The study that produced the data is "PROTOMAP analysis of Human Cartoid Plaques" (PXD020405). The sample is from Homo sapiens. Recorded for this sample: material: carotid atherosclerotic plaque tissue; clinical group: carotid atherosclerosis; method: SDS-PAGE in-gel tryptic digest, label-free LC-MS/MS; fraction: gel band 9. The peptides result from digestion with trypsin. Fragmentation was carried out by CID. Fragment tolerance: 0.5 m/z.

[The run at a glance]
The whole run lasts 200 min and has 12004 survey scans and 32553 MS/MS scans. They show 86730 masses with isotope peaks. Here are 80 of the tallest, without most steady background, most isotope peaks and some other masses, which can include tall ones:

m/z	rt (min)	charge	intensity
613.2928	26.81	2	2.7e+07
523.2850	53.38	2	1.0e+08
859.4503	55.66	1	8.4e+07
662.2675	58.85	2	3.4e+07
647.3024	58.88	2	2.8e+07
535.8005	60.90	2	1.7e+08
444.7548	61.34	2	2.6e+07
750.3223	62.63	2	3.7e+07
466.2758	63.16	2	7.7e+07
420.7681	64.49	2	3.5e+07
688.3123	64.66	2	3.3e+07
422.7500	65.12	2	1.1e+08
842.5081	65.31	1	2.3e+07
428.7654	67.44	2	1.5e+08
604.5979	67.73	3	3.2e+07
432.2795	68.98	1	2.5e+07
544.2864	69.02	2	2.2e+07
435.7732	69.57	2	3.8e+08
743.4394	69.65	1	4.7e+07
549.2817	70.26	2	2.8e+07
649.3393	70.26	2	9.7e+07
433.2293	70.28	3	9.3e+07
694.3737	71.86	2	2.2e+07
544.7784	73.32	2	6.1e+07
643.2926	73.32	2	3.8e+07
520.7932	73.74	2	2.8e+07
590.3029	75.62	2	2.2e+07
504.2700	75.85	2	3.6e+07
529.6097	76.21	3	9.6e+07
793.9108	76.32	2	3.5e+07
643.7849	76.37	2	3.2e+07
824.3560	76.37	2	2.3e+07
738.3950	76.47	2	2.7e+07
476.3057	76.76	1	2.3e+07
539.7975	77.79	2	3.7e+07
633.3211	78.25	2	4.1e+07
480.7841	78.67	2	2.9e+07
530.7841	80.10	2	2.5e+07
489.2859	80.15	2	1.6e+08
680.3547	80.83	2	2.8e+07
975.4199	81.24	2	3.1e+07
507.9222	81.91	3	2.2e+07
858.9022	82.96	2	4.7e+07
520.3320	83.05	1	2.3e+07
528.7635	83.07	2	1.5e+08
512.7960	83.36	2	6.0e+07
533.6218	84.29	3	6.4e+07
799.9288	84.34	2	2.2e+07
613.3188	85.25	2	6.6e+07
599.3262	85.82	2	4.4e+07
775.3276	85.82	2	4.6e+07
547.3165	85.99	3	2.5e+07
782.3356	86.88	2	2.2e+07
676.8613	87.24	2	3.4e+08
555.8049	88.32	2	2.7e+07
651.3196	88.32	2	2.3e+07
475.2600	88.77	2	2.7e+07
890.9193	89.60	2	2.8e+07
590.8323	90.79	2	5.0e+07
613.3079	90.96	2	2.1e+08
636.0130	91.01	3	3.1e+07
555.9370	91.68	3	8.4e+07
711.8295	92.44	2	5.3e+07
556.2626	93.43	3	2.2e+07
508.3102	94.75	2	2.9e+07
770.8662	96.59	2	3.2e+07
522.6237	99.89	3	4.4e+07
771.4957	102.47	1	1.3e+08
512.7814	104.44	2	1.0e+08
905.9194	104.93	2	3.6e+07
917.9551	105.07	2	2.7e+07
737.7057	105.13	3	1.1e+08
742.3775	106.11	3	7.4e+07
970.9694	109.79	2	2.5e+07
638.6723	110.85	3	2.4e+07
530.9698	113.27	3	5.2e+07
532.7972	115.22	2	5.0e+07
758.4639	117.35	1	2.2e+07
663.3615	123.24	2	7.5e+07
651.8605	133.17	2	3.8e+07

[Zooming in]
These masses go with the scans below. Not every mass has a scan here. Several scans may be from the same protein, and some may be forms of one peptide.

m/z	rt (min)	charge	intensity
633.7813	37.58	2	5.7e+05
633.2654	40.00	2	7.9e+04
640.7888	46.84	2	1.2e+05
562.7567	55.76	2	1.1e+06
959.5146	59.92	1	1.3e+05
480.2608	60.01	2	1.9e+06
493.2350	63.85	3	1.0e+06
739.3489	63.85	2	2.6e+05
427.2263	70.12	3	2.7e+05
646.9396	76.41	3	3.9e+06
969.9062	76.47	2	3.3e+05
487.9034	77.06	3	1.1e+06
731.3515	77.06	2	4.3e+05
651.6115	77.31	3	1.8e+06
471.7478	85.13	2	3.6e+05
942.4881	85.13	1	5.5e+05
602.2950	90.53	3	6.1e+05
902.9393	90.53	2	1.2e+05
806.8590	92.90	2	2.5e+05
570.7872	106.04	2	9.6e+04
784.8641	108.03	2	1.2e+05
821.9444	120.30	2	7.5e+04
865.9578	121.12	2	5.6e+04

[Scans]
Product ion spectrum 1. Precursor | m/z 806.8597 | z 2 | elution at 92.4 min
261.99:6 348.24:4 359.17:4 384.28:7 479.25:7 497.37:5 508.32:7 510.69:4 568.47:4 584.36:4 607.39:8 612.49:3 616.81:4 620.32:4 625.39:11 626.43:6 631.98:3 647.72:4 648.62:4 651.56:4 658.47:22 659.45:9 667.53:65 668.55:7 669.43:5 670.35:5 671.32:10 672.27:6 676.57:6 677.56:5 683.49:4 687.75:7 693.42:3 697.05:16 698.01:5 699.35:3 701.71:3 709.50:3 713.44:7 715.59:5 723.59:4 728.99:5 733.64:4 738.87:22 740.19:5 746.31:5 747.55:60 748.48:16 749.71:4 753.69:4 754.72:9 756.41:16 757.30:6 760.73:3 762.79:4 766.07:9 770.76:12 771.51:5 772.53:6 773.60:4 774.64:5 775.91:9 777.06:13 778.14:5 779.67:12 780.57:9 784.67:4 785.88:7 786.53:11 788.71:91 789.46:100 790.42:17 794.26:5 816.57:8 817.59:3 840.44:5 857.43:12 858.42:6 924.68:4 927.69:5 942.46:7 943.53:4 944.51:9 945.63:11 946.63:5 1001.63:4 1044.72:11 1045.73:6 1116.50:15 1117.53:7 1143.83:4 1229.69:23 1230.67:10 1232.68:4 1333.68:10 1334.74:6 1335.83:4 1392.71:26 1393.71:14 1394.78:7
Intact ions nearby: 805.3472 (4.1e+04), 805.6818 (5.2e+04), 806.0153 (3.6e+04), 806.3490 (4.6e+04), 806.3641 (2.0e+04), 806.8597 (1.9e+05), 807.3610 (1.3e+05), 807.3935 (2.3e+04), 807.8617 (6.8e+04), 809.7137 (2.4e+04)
Labelled peaks: y3 +YTT at 384.28; y4 +L at 497.37; y5 +D at 612.49; y7 +SG at 756.41; y9 +DA at 942.46; b3 +NFP at 359.17; b6 +PSQ at 671.32; b7 +D at 786.53; b8 +A at 857.43; b9 +S at 944.51; b10 +G at 1001.63; b11 +D at 1116.50; b12 +L at 1229.69; b13 +Y at 1392.71; y13-H2O at 1333.68; b8-NH3 at 840.44; y7 13C at 757.30; b8 13C at 858.42; y9 13C at 943.53; b11 13C at 1117.53; b12 13C at 1230.67; b13 13C at 1393.71
What it could be:
- NFPPSQDASGDLYTT - very strong
Protein: Immunoglobulin heavy constant alpha 1 (IGHA1, P01876) (or a close relative)

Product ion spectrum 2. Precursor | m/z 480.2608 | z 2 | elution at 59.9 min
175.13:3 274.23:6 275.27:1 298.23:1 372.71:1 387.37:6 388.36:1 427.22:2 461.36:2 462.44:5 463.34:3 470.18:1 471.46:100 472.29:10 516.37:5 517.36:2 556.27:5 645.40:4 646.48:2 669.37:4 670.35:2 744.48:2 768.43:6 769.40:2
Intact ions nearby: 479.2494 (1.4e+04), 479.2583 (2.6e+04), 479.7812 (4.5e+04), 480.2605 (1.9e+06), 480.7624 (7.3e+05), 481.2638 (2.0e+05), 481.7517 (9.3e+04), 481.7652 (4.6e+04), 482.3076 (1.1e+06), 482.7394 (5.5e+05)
Labelled peaks: y1 +R at 175.13; y2 +V at 274.23; y3 +I at 387.37; y4 +E at 516.37; y5 +E at 645.40; b3-NH3 at 298.23; b4-NH3 at 427.22; b5-NH3 at 556.27; b6-NH3 at 669.37; b7-NH3 at 768.43; prec-H2O++ at 471.46; y3 13C at 388.36; y4 13C at 517.36; y5 13C at 646.48; b6-NH3 13C at 670.35; b7-NH3 13C at 769.40
What it could be:
- QSVEEIVR - very strong
Protein: Phosphoglucomutase-like protein 5 (PGM5, Q15124)

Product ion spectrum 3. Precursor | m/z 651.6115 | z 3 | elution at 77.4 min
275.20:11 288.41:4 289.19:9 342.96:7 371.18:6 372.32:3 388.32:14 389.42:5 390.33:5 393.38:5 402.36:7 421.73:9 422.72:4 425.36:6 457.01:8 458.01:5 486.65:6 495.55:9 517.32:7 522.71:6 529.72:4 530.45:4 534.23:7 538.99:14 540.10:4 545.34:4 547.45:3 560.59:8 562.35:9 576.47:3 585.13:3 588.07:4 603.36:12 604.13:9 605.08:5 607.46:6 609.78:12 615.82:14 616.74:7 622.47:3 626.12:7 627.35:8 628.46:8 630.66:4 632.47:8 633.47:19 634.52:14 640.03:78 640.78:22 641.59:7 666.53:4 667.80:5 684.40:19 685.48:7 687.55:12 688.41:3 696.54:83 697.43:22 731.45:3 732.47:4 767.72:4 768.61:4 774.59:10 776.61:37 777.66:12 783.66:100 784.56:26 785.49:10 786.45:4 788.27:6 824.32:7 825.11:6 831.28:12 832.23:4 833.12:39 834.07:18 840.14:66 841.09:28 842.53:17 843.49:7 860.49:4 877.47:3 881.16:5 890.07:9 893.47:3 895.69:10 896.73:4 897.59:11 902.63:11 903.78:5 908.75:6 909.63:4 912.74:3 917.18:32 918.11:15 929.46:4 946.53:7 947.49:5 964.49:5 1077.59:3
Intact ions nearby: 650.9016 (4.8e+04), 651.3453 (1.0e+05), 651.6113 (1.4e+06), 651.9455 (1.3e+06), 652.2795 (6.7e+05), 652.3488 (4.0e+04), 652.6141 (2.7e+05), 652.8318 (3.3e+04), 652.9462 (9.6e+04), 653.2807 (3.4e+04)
Labelled peaks: y3 +HLR at 425.36; y5 +SD at 627.35; y6 +G at 684.40; y8 +GT at 842.53; y8++ at 421.73; y9++ +F at 495.55; y10++ +S at 538.99; y11++ +E at 603.36; y13++ +GE at 696.54; y14++ +C[Carbamidomethyl] at 776.61; y15++ +L at 833.12; b2 +C[Propionamide]N at 289.19; b4 +LC[Carbamidomethyl] at 562.35; b8 at 964.49; y16++ or b16++ at 890.07; y6 13C at 685.48; y8 13C at 843.49
What it could be:
- C[Propionamide]NLC[Carbamidomethyl]GEESFGTGSDHLR - moderate
Protein: Phosphoglucomutase-like protein 5 (PGM5, Q15124), if the peptide is right

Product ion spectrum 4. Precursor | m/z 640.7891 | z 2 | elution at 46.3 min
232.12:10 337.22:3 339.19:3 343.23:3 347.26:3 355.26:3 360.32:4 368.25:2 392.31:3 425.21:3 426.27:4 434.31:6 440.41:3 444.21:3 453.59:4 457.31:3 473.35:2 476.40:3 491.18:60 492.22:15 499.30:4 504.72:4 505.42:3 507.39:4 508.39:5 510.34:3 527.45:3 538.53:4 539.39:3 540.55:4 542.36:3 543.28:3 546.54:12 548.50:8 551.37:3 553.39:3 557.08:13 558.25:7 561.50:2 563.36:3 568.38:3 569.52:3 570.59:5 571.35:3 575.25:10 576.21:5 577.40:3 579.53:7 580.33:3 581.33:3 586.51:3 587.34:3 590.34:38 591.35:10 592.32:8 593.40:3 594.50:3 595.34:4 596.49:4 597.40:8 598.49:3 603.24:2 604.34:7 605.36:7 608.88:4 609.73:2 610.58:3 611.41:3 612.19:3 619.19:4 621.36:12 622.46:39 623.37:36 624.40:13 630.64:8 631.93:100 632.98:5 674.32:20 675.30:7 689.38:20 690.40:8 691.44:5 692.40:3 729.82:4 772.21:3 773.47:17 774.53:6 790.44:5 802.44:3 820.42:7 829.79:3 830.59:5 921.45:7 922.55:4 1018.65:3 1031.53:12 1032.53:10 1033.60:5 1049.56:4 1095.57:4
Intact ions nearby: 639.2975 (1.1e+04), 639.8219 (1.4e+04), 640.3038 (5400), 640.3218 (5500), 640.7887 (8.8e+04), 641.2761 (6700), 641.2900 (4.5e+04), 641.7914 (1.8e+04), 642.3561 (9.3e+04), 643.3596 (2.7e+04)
Labelled peaks: y2 +GR at 232.12; y3 +D at 347.26; y4 +S at 434.31; y5 +G at 491.18; y6 +V at 590.34; y7 +V at 689.38; y8 +M at 820.42; y9 +T at 921.45; y10 +C[Propionamide] at 1095.57; y10++ at 548.50; b7 at 790.44; y8-H2O at 802.44; b4-NH3 at 444.21; b5-NH3 at 575.25; b6-NH3 at 674.32; b10-H2O at 1031.53; prec-H2O++ at 631.93; y5 13C at 492.22; b5-NH3 13C at 576.21; y6 13C at 591.35; b6-NH3 13C at 675.30; y7 13C at 690.40; y9 13C at 922.55; b10-H2O 13C at 1032.53
What it could be:
- QGC[Propionamide]TMVVGSDGR - strong
Protein: Phosphoglucomutase-like protein 5 (PGM5, Q15124)

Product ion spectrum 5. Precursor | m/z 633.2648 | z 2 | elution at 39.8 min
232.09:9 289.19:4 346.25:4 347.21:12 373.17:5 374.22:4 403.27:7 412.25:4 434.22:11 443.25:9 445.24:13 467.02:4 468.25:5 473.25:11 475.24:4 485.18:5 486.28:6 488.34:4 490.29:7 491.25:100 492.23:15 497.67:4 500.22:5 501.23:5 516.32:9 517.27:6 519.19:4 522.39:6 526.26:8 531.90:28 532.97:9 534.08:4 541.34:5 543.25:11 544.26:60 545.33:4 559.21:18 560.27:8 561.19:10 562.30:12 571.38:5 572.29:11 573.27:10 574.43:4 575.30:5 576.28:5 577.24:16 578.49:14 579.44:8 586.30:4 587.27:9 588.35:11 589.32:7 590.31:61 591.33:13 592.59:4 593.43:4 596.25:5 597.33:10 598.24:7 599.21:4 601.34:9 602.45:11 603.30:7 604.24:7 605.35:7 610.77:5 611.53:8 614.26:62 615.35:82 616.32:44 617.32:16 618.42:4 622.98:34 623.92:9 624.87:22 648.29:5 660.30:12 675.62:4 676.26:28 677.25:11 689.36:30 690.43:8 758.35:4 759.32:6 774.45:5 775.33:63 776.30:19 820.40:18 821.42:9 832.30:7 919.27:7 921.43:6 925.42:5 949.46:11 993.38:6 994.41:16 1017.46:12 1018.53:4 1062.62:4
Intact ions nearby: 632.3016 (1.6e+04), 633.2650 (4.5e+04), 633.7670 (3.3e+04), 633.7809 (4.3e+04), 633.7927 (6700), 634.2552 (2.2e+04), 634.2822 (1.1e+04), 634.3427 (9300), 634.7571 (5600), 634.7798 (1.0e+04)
Against scan 4, the neutral mass is about 15.05 Da lighter. Shared peaks include that scan's y2, y3, y4, y5, y6 and y7. Moved by the same mass: that scan's b7 to 775.33.
Labelled peaks: y2 +GR at 232.09; y3 +D at 347.21; y4 +S at 434.22; y5 +G at 491.25; y6 +V at 590.31; y7 +V at 689.36; b5 at 577.24; b6 +V at 676.26; b7 +V at 775.33; b8 +G at 832.30; y5-H2O at 473.25; y6-H2O at 572.29; b4-H2O at 412.25; b5-H2O at 559.21; b7-NH3 at 758.35; b10-NH3 at 1017.46; a6 at 648.29; y5 13C at 492.23; b5-H2O 13C at 560.27; y6 13C at 591.33; b6 13C at 677.25; y7 13C at 690.43; b7 13C at 776.30; b10-NH3 13C at 1018.53
What it could be:
- [Gln->pyro-Glu]-QGC[Carbamidomethyl]TM[Oxidation]VVGSDGR - very strong
Protein: Phosphoglucomutase-like protein 5 (PGM5, Q15124)

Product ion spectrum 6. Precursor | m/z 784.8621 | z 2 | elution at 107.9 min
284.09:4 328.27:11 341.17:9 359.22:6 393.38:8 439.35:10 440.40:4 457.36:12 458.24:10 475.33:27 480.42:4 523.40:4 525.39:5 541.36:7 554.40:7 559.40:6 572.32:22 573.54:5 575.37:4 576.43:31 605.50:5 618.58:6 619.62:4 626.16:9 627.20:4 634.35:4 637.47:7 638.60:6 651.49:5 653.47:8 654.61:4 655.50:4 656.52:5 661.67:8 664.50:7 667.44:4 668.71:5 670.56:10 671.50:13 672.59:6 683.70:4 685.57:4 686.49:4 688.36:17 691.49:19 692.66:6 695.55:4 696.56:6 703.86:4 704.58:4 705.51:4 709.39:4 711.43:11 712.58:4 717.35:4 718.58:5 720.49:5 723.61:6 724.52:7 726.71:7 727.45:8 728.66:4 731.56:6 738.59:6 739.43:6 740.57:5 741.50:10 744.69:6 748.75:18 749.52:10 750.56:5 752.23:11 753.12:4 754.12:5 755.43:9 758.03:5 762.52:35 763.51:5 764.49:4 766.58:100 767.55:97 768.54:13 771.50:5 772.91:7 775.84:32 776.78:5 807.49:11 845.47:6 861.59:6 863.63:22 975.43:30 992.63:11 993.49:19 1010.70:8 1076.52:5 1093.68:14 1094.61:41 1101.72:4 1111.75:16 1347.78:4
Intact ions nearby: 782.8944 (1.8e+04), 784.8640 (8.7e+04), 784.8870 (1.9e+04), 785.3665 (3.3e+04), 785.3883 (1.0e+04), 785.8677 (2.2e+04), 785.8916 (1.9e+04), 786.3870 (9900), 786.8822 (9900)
Labelled peaks: y5 at 475.33; y6 +T at 576.43; y7 +W at 762.52; y8 +T at 863.63; y9 +F at 1010.70; y10 +T at 1111.75; y14++ at 727.45; b4 at 359.22; b8 at 807.49; b9 +W at 993.49; b10 +T at 1094.61; y5-H2O at 457.36; y8-H2O at 845.47; y9-H2O at 992.63; y10-H2O at 1093.68; b4-H2O at 341.17; b6-H2O at 541.36; b7-H2O at 688.36; b10-H2O at 1076.52; b13-H2O at 1347.78; prec-H2O++ at 775.84; y7 13C at 763.51
What it could be:
- DAS[Formyl]GVTFTWTPSSGK - weak
- [Formyl]-DASGVTFTWTPSSGK - very weak
Protein: Immunoglobulin heavy constant alpha 1 (IGHA1, P01876)

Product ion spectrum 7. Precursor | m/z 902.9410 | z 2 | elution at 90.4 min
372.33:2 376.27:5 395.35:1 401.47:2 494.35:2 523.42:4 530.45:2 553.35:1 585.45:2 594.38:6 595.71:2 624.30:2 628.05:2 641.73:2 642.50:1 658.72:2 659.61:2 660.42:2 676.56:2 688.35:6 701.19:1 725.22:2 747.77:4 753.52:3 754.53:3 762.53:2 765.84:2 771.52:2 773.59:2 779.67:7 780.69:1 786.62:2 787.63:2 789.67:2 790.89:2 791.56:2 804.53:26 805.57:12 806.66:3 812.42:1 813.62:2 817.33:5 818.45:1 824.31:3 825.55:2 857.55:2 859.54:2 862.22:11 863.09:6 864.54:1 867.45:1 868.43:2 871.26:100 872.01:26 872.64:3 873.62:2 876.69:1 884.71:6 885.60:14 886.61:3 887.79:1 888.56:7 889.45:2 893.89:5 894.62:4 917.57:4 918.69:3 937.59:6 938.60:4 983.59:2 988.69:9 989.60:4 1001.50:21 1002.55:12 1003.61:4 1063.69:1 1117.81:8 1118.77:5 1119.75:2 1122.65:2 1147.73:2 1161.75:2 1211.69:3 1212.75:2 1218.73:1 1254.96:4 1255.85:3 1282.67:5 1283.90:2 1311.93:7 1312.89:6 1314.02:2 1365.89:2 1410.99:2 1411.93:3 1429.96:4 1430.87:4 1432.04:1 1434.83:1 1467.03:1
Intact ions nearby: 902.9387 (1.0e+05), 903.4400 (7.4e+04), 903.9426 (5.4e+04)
Labelled peaks: y3 +TQK at 376.27; y4 +F at 523.42; y5 +A at 594.38; y7 +PL at 804.53; y8 +L at 917.57; y9 +A at 988.69; y10 +E at 1117.81; y11++ +H at 628.05; y12 +G at 1311.93; y13 +V at 1410.99; b4 at 494.35; b6 +GH at 688.35; b7 +E at 817.33; b8 +A at 888.56; b9 +L at 1001.50; b11 +PL at 1211.69; b12 +A at 1282.67; y7 13C at 805.57; b7 13C at 818.45; b8 13C at 889.45; y8 13C at 918.69; y9 13C at 989.60; b9 13C at 1002.55; y10 13C at 1118.77; b11 13C at 1212.75; y12 13C at 1312.89
What it could be:
- SC[Carbamidomethyl]M[Oxidation]VGHEALPLAFTQK - very strong
Protein: Immunoglobulin heavy constant alpha 1 (IGHA1, P01876) (or a close relative)

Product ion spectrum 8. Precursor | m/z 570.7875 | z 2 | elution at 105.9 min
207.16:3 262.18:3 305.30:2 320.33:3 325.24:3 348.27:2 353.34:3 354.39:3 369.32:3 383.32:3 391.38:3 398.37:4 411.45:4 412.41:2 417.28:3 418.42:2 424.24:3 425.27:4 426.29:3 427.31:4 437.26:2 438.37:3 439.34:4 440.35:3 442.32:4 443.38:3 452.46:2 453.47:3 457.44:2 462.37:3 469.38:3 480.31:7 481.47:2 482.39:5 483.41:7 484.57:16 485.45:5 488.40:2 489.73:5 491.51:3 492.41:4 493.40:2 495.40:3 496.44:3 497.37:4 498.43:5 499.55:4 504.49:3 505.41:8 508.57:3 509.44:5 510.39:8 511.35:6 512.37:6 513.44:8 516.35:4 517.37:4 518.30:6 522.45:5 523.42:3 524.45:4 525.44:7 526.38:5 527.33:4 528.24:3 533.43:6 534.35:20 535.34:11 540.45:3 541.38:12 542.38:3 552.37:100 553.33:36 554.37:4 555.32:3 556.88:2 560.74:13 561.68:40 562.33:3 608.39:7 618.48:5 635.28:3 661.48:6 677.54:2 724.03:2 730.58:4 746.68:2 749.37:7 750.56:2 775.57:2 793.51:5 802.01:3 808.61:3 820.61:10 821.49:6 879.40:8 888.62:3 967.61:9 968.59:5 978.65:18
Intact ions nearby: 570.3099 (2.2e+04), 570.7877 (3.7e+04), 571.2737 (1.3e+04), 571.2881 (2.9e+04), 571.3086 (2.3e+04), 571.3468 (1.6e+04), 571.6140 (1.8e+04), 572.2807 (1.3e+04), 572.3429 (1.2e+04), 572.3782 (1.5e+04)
Labelled peaks: y3 +VGS at 262.18; y5 +FA at 480.31; y6 +Q at 608.39; y8 +GQ at 793.51; b3 +SFI at 348.27; b5 +GQ at 533.43; b6 +Q at 661.48; b8 +FA at 879.40; b9 +V at 978.65; y5-H2O at 462.37; b5-NH3 at 516.35; a3 at 320.33; prec-H2O++ at 561.68; y5 13C at 481.47
What it could be:
- SFIGQQFAVGS - moderate
Protein: Phosphoglucomutase-like protein 5 (PGM5, Q15124), if the peptide is right

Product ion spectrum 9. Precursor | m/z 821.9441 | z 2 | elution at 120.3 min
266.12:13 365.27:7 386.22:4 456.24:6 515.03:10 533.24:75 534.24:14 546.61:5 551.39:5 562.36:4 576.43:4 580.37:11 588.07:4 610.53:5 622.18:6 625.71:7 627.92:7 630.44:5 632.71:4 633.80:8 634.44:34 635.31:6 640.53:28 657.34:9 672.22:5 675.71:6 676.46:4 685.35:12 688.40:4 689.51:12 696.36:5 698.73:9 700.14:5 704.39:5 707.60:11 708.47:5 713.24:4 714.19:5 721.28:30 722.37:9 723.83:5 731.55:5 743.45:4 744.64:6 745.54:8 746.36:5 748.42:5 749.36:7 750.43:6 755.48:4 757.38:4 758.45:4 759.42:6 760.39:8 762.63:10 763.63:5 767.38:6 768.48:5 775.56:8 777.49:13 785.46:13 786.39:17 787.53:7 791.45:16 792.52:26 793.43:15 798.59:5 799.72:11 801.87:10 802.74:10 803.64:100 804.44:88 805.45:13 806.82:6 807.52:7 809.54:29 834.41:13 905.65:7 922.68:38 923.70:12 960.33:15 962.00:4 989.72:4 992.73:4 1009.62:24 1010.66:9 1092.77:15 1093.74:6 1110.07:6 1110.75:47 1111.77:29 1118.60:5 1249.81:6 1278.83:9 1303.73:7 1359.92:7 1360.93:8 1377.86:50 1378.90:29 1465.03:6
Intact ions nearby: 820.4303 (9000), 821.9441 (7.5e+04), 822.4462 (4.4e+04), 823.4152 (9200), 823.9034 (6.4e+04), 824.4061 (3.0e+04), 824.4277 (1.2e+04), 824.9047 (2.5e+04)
Labelled peaks: y2 +SC[Carbamidomethyl] at 266.12; y3 +V at 365.27; y5 +PA at 533.24; y6 +T at 634.44; y7 +S at 721.28; y8 +L at 834.41; y11 +NGI at 1118.60; y13 +GQ at 1303.73; b7 at 696.36; b8 +I at 809.54; b9 +L at 922.68; b10 +S at 1009.62; b11 +T at 1110.75; b13 +PA at 1278.83; b14 +V at 1377.86; b15 +S at 1465.03; b8-H2O at 791.45; b8-NH3 at 792.52; b9-NH3 at 905.65; b11-H2O at 1092.77; b14-H2O at 1359.92; y5 13C at 534.24; y6 13C at 635.31; y7 13C at 722.37; b8-NH3 13C at 793.43; b9 13C at 923.70; b10 13C at 1010.66; b11 13C at 1111.77; b14 13C at 1378.90
What it could be:
- LIIGQNGILSTPAVSC[Carbamidomethyl] - very strong
Protein: Phosphoglucomutase-like protein 5 (PGM5, Q15124)

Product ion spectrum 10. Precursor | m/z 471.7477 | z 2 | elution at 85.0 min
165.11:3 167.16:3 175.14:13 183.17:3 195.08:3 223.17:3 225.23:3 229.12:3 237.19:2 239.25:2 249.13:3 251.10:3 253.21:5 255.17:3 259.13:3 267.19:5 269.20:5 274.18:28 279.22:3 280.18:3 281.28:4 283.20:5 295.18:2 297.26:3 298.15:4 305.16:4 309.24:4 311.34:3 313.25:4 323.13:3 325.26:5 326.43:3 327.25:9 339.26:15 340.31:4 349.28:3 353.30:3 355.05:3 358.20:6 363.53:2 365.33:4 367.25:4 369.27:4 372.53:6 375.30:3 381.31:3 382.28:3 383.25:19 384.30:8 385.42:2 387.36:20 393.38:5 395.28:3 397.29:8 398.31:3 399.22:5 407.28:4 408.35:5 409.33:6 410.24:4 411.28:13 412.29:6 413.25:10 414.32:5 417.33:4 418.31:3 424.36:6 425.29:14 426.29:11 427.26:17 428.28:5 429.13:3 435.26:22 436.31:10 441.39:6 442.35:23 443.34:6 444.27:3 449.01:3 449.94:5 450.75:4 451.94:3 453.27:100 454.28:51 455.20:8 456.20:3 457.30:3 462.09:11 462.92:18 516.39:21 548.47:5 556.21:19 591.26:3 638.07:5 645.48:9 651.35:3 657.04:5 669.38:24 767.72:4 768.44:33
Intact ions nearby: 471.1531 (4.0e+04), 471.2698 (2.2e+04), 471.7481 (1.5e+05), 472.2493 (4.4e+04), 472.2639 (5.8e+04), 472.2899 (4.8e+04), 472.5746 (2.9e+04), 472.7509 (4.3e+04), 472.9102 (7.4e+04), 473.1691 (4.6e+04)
Against scan 2, the neutral mass is about 17.03 Da lighter. The peaks in common include that scan's y1, y2, y3, y4 and y5.
Labelled peaks: y1 +R at 175.14; y2 +V at 274.18; y3 +I at 387.36; y4 +E at 516.39; y5 +E at 645.48; b3 +[Gln->pyro-Glu]-QSV at 298.15; b4 +E at 427.26; b5 +E at 556.21; b6 +I at 669.38; b7 +V at 768.44; b3-H2O at 280.18; b6-H2O at 651.35; prec-H2O++ at 462.92; b4 13C at 428.28
What it could be:
- [Gln->pyro-Glu]-QSVEEIVR - very strong
Protein: Phosphoglucomutase-like protein 5 (PGM5, Q15124)

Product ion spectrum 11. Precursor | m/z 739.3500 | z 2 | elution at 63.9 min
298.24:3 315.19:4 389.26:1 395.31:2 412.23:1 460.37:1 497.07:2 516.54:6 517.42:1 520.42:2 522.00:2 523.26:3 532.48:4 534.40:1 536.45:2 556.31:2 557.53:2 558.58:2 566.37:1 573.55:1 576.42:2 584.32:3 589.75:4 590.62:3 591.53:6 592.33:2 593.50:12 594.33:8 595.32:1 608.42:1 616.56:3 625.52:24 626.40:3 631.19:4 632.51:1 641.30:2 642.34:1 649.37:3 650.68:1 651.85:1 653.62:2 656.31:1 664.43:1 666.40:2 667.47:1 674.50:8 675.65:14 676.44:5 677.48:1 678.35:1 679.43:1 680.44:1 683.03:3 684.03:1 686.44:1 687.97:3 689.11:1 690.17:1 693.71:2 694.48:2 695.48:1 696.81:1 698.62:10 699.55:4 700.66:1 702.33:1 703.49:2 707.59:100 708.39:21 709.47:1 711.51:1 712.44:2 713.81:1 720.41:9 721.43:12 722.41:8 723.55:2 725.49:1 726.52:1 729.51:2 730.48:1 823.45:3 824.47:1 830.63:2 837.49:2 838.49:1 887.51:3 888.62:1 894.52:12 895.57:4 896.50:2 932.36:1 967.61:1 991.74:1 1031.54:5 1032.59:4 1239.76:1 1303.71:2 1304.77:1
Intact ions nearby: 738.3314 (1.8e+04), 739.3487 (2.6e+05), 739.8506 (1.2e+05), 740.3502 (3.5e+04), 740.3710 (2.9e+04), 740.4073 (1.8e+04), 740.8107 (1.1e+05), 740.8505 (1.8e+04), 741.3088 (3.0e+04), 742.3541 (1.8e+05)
Labelled peaks: y5 at 591.53; y8 +GVM[Oxidation] at 894.52; y9 +H at 1031.54; y11++ +AM[Oxidation] at 625.52; y12++ +D at 683.03; b5 at 584.32; b8 +GVM[Oxidation] at 887.51; y6-H2O at 720.41; y6-NH3 at 721.43; a7 at 712.44; y5 13C at 592.33; b8 13C at 888.62; y8 13C at 895.57; y9 13C at 1032.59
What it could be:
- IDAM[Oxidation]HGVM[Oxidation]GPYVR - very strong
Protein: Phosphoglucomutase-like protein 5 (PGM5, Q15124)

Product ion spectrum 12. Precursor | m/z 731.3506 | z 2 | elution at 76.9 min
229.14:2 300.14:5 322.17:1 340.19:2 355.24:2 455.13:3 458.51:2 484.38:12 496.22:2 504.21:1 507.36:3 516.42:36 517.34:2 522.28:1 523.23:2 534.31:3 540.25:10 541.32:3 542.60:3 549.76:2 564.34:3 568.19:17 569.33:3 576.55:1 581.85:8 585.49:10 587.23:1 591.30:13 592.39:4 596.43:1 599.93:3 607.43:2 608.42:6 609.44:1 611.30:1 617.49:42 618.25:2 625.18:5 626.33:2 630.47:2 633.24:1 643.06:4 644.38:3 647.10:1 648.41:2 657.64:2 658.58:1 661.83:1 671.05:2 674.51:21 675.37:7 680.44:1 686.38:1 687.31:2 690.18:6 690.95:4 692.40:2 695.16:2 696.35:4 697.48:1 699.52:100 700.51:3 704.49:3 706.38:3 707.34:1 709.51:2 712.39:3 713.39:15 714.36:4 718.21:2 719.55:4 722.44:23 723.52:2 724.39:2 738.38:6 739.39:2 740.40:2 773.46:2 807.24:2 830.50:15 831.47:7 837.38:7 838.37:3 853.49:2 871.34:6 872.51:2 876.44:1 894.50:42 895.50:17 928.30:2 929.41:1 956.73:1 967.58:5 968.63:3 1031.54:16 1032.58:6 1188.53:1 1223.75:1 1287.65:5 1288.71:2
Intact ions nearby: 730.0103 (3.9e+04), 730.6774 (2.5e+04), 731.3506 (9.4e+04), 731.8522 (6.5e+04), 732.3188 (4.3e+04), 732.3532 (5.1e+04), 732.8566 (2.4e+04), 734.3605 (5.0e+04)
Against scan 11, this peptide measures about 16.00 Da lighter. The peaks in common include that scan's y5, y8 and y9. Shifted by that mass, divided by the ion's charge: scan 11's b5 to 568.19, b8 to 871.34, y11++ to 617.49.
Labelled peaks: y4 at 534.31; y5 +G at 591.30; y6 +M[Oxidation] at 738.38; y7 +V at 837.38; y8 +G at 894.50; y9 +H at 1031.54; y9++ at 516.42; y10++ +M at 581.85; y11++ +A at 617.49; b3 +IDA at 300.14; b5 +MH at 568.19; b6 +G at 625.18; b7 +V at 724.39; b8 +M[Oxidation] at 871.34; b12 at 1287.65; b7-H2O at 706.38; a5 at 540.25; a7 at 696.35; prec-H2O++ at 722.44; b5 13C at 569.33; y5 13C at 592.39; b6 13C at 626.33; b7-H2O 13C at 707.34; y6 13C at 739.39; y7 13C at 838.37; b8 13C at 872.51; y8 13C at 895.50; y9 13C at 1032.58; b12 13C at 1288.71
What it could be:
- IDAMHGVM[Oxidation]GPYVR - very strong
Protein: Phosphoglucomutase-like protein 5 (PGM5, Q15124)

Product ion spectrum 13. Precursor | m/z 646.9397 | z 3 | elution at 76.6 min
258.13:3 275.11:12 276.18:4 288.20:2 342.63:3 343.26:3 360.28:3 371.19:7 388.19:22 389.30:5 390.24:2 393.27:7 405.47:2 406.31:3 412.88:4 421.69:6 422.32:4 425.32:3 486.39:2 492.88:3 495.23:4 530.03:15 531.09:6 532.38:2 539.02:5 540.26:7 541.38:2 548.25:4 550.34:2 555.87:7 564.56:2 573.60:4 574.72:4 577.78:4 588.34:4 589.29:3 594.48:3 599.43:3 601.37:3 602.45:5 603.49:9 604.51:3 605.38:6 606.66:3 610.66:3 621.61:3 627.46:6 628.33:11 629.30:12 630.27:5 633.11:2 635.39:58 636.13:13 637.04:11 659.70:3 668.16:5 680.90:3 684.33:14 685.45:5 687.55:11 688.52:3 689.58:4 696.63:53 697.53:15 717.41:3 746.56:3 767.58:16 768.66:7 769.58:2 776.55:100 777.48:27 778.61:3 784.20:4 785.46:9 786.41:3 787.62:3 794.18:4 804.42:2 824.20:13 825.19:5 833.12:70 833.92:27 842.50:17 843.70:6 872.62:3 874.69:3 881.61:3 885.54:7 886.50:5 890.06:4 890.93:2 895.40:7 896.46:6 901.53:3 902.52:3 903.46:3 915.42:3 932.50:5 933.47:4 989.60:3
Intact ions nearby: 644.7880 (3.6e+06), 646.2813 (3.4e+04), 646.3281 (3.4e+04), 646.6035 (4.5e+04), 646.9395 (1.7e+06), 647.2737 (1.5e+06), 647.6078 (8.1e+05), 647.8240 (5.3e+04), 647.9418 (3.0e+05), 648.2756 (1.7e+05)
Labelled peaks: y2 +LR at 288.20; y3 +H at 425.32; y6 +GSD at 684.33; y7 +T at 785.46; y8 +G at 842.50; y9 +F at 989.60; y11++ +ES at 603.49; y13++ +GE at 696.63; y14++ +C[Carbamidomethyl] at 776.55; y15++ +L at 833.12; b2 +C[Carbamidomethyl]N at 275.11; b3 +L at 388.19; b4 +C[Carbamidomethyl] at 548.25; b11++ at 628.33; y13-H2O++ at 687.55; y14-H2O++ at 767.58; b3 13C at 389.30; y6 13C at 685.45; y7 13C at 786.41
What it could be:
- C[Carbamidomethyl]NLC[Carbamidomethyl]GEESFGTGSDHLR - very strong
Protein: Phosphoglucomutase-like protein 5 (PGM5, Q15124)

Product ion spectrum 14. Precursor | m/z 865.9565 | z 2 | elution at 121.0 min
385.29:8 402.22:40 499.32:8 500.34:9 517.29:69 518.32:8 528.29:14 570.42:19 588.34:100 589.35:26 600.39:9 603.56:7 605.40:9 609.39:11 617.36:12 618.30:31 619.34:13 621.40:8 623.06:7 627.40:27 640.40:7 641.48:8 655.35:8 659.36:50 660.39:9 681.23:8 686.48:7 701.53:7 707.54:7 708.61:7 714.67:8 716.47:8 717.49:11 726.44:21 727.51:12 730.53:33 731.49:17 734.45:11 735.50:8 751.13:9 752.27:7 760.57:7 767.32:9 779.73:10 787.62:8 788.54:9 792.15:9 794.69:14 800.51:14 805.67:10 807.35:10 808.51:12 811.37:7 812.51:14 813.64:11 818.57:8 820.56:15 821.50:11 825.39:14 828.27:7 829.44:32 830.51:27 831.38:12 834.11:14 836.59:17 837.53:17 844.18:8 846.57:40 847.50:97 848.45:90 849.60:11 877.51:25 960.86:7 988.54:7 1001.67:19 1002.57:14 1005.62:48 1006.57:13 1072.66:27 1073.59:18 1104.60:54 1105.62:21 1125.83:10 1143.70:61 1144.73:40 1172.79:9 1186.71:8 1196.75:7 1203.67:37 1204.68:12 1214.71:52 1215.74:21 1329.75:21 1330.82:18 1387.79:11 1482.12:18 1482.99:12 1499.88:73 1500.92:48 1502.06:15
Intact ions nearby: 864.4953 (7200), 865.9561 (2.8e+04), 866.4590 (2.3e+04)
Labelled peaks: y4 at 402.22; y5 +N[Deamidated] at 517.29; y6 +A at 588.34; y7 +A at 659.36; y8 +A at 730.53; y9 +M[Oxidation] at 877.51; y10 +Q at 1005.62; y11 +V at 1104.60; y12 +V at 1203.67; b5 at 528.29; b6 +V at 627.40; b7 +V at 726.44; b9 +QM[Oxidation] at 1001.67; b10 +A at 1072.66; b11 +A at 1143.70; b12 +A at 1214.71; b13 +N[Deamidated] at 1329.75; b15 +GI at 1499.88; y4-NH3 at 385.29; y5-H2O at 499.32; y6-H2O at 570.42; y7-H2O at 641.48; y10-NH3 at 988.54; b6-H2O at 609.39; b8-H2O at 836.59; b8-NH3 at 837.53; b12-H2O at 1196.75; a5 or y5-NH3 at 500.34; a12 or y12-NH3 at 1186.71; y5 13C at 518.32; y6 13C at 589.35; y7 13C at 660.39; b7 13C at 727.51; y8 13C at 731.49; b9 13C at 1002.57; y10 13C at 1006.57; b10 13C at 1073.59; y11 13C at 1105.62; b11 13C at 1144.73; y12 13C at 1204.68; b12 13C at 1215.74; b13 13C at 1330.82; b15 13C at 1500.92
What it could be:
- TAIEIVVQM[Oxidation]AAAN[Deamidated]GIGR - very strong
Protein: Phosphoglucomutase-like protein 5 (PGM5, Q15124)

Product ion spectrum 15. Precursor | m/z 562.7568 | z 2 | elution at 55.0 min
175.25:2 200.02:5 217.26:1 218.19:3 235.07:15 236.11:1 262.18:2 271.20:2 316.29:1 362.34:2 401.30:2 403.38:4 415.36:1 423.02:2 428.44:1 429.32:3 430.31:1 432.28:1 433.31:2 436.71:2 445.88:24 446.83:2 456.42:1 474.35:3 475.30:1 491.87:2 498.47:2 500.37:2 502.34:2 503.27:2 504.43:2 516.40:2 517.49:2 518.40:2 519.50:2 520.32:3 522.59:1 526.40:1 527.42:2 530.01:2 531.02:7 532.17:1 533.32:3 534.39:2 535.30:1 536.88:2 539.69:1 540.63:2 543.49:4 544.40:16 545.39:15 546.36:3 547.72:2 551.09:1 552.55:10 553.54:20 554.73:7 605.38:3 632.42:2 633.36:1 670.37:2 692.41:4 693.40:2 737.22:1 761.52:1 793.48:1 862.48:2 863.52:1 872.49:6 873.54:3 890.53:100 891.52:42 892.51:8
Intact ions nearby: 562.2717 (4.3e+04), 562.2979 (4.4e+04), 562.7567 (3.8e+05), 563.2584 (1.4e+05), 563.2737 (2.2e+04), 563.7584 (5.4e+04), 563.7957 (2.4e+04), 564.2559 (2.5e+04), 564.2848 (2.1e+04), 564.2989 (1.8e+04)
Labelled peaks: y1 +R at 175.25; y3 +LD at 403.38; y4 +A at 474.35; y5 +M at 605.38; y6 +S at 692.41; y8 +PT at 890.53; y8++ at 445.88; b2 +SM[Oxidation] at 235.07; b5 +PTS at 520.32; y8-H2O at 872.49; b5-H2O at 502.34; prec-H2O++ at 553.54; y4 13C at 475.30; y6 13C at 693.40; y8 13C at 891.52
What it could be:
- SM[Oxidation]PTSMALDR - very strong
Protein: Phosphoglucomutase-like protein 5 (PGM5, Q15124)

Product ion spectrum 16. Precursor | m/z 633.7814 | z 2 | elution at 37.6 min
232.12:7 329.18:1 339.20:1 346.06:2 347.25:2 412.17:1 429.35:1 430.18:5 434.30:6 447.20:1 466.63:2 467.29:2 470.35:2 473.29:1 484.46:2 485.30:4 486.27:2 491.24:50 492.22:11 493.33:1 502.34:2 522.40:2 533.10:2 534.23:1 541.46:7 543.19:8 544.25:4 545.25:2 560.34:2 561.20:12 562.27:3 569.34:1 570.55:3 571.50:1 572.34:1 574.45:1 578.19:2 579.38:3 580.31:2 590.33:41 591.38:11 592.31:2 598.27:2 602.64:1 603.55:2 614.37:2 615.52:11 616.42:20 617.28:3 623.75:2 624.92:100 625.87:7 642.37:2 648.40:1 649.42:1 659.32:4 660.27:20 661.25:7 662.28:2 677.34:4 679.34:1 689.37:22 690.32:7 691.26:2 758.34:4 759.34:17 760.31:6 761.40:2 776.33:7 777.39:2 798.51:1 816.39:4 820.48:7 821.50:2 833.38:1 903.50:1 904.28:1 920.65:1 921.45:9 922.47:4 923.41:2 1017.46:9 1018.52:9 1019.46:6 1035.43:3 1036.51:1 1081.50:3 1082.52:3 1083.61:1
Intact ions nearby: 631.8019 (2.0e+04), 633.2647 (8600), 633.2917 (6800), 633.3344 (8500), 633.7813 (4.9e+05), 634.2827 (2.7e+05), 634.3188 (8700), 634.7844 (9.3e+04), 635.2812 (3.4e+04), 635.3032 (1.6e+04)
Against scan 4, this peptide measures about 14.02 Da lighter. Recurring here: that scan's y2, y4, y5, y6, y7, y8 and y9. Shifted by that mass, divided by the ion's charge: scan 4's b7 to 776.33, y10 to 1081.50, y10++ to 541.46.
Labelled peaks: y2 +GR at 232.12; y4 +SD at 434.30; y5 +G at 491.24; y6 +V at 590.33; y7 +V at 689.37; y8 +M at 820.48; y9 +T at 921.45; y10 +C[Carbamidomethyl] at 1081.50; y10++ at 541.46; b3 +QGC[Carbamidomethyl] at 346.06; b5 +TM at 578.19; b6 +V at 677.34; b7 +V at 776.33; b10 +GSD at 1035.43; b4-NH3 at 430.18; b5-H2O at 560.34; b5-NH3 at 561.20; b6-H2O at 659.32; b6-NH3 at 660.27; b7-H2O at 758.34; b7-NH3 at 759.34; b8-NH3 at 816.39; b10-H2O at 1017.46; prec-H2O++ at 624.92; y5 13C at 492.22; b5-NH3 13C at 562.27; y6 13C at 591.38; b6-NH3 13C at 661.25; y7 13C at 690.32; b7-NH3 13C at 760.31; b7 13C at 777.39; y8 13C at 821.50; y9 13C at 922.47; b10 13C at 1036.51
What it could be:
- QGC[Carbamidomethyl]TMVVGSDGR - very strong
Protein: Phosphoglucomutase-like protein 5 (PGM5, Q15124)

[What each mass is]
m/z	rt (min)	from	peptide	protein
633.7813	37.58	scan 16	QGC[Carbamidomethyl]TMVVGSDGR	PGM5
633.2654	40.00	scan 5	[Gln->pyro-Glu]-QGC[Carbamidomethyl]TM[Oxidation]VVGSDGR	PGM5
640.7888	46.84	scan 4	QGC[Propionamide]TMVVGSDGR	PGM5
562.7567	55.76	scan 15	SM[Oxidation]PTSMALDR	PGM5
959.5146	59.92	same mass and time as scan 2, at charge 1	QSVEEIVR	PGM5
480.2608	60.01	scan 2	QSVEEIVR	PGM5
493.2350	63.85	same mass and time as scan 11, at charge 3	IDAM[Oxidation]HGVM[Oxidation]GPYVR	PGM5
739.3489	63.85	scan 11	IDAM[Oxidation]HGVM[Oxidation]GPYVR	PGM5
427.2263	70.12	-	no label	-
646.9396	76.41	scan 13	C[Carbamidomethyl]NLC[Carbamidomethyl]GEESFGTGSDHLR	PGM5
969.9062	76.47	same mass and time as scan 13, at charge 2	C[Carbamidomethyl]NLC[Carbamidomethyl]GEESFGTGSDHLR	PGM5
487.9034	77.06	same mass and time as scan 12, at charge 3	IDAMHGVM[Oxidation]GPYVR	PGM5
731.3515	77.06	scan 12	IDAMHGVM[Oxidation]GPYVR	PGM5
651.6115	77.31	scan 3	C[Propionamide]NLC[Carbamidomethyl]GEESFGTGSDHLR (uncertain)	PGM5, if the peptide is right
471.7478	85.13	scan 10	[Gln->pyro-Glu]-QSVEEIVR	PGM5
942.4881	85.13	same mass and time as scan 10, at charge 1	[Gln->pyro-Glu]-QSVEEIVR	PGM5
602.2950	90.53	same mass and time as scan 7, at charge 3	SC[Carbamidomethyl]M[Oxidation]VGHEALPLAFTQK	IGHA1 (or a close relative)
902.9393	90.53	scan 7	SC[Carbamidomethyl]M[Oxidation]VGHEALPLAFTQK	IGHA1 (or a close relative)
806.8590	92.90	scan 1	NFPPSQDASGDLYTT	IGHA1 (or a close relative)
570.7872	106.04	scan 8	SFIGQQFAVGS (uncertain)	PGM5, if the peptide is right
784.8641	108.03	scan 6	DAS[Formyl]GVTFTWTPSSGK (site uncertain)	IGHA1
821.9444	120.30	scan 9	LIIGQNGILSTPAVSC[Carbamidomethyl]	PGM5
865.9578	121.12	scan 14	TAIEIVVQM[Oxidation]AAAN[Deamidated]GIGR	PGM5

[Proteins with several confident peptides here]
- Scans 1, 6 and 7: 3 peptides of Immunoglobulin heavy constant alpha 1 (IGHA1, P01876). These scans cover residues 52-66, 154-168 and 312-327 of its 398 residues. 2 of the peptides could also come from a close relative.
- Scans 2, 4, 5, 9, 10, 11, 12, 13, 14, 15 and 16: 7 peptides of Phosphoglucomutase-like protein 5 (PGM5, Q15124). These scans cover residues 58-69, 74-106, 227-239, 339-348, 376-392 and 412-419 of its 567 residues. Scans 3 and 8 may belong here too.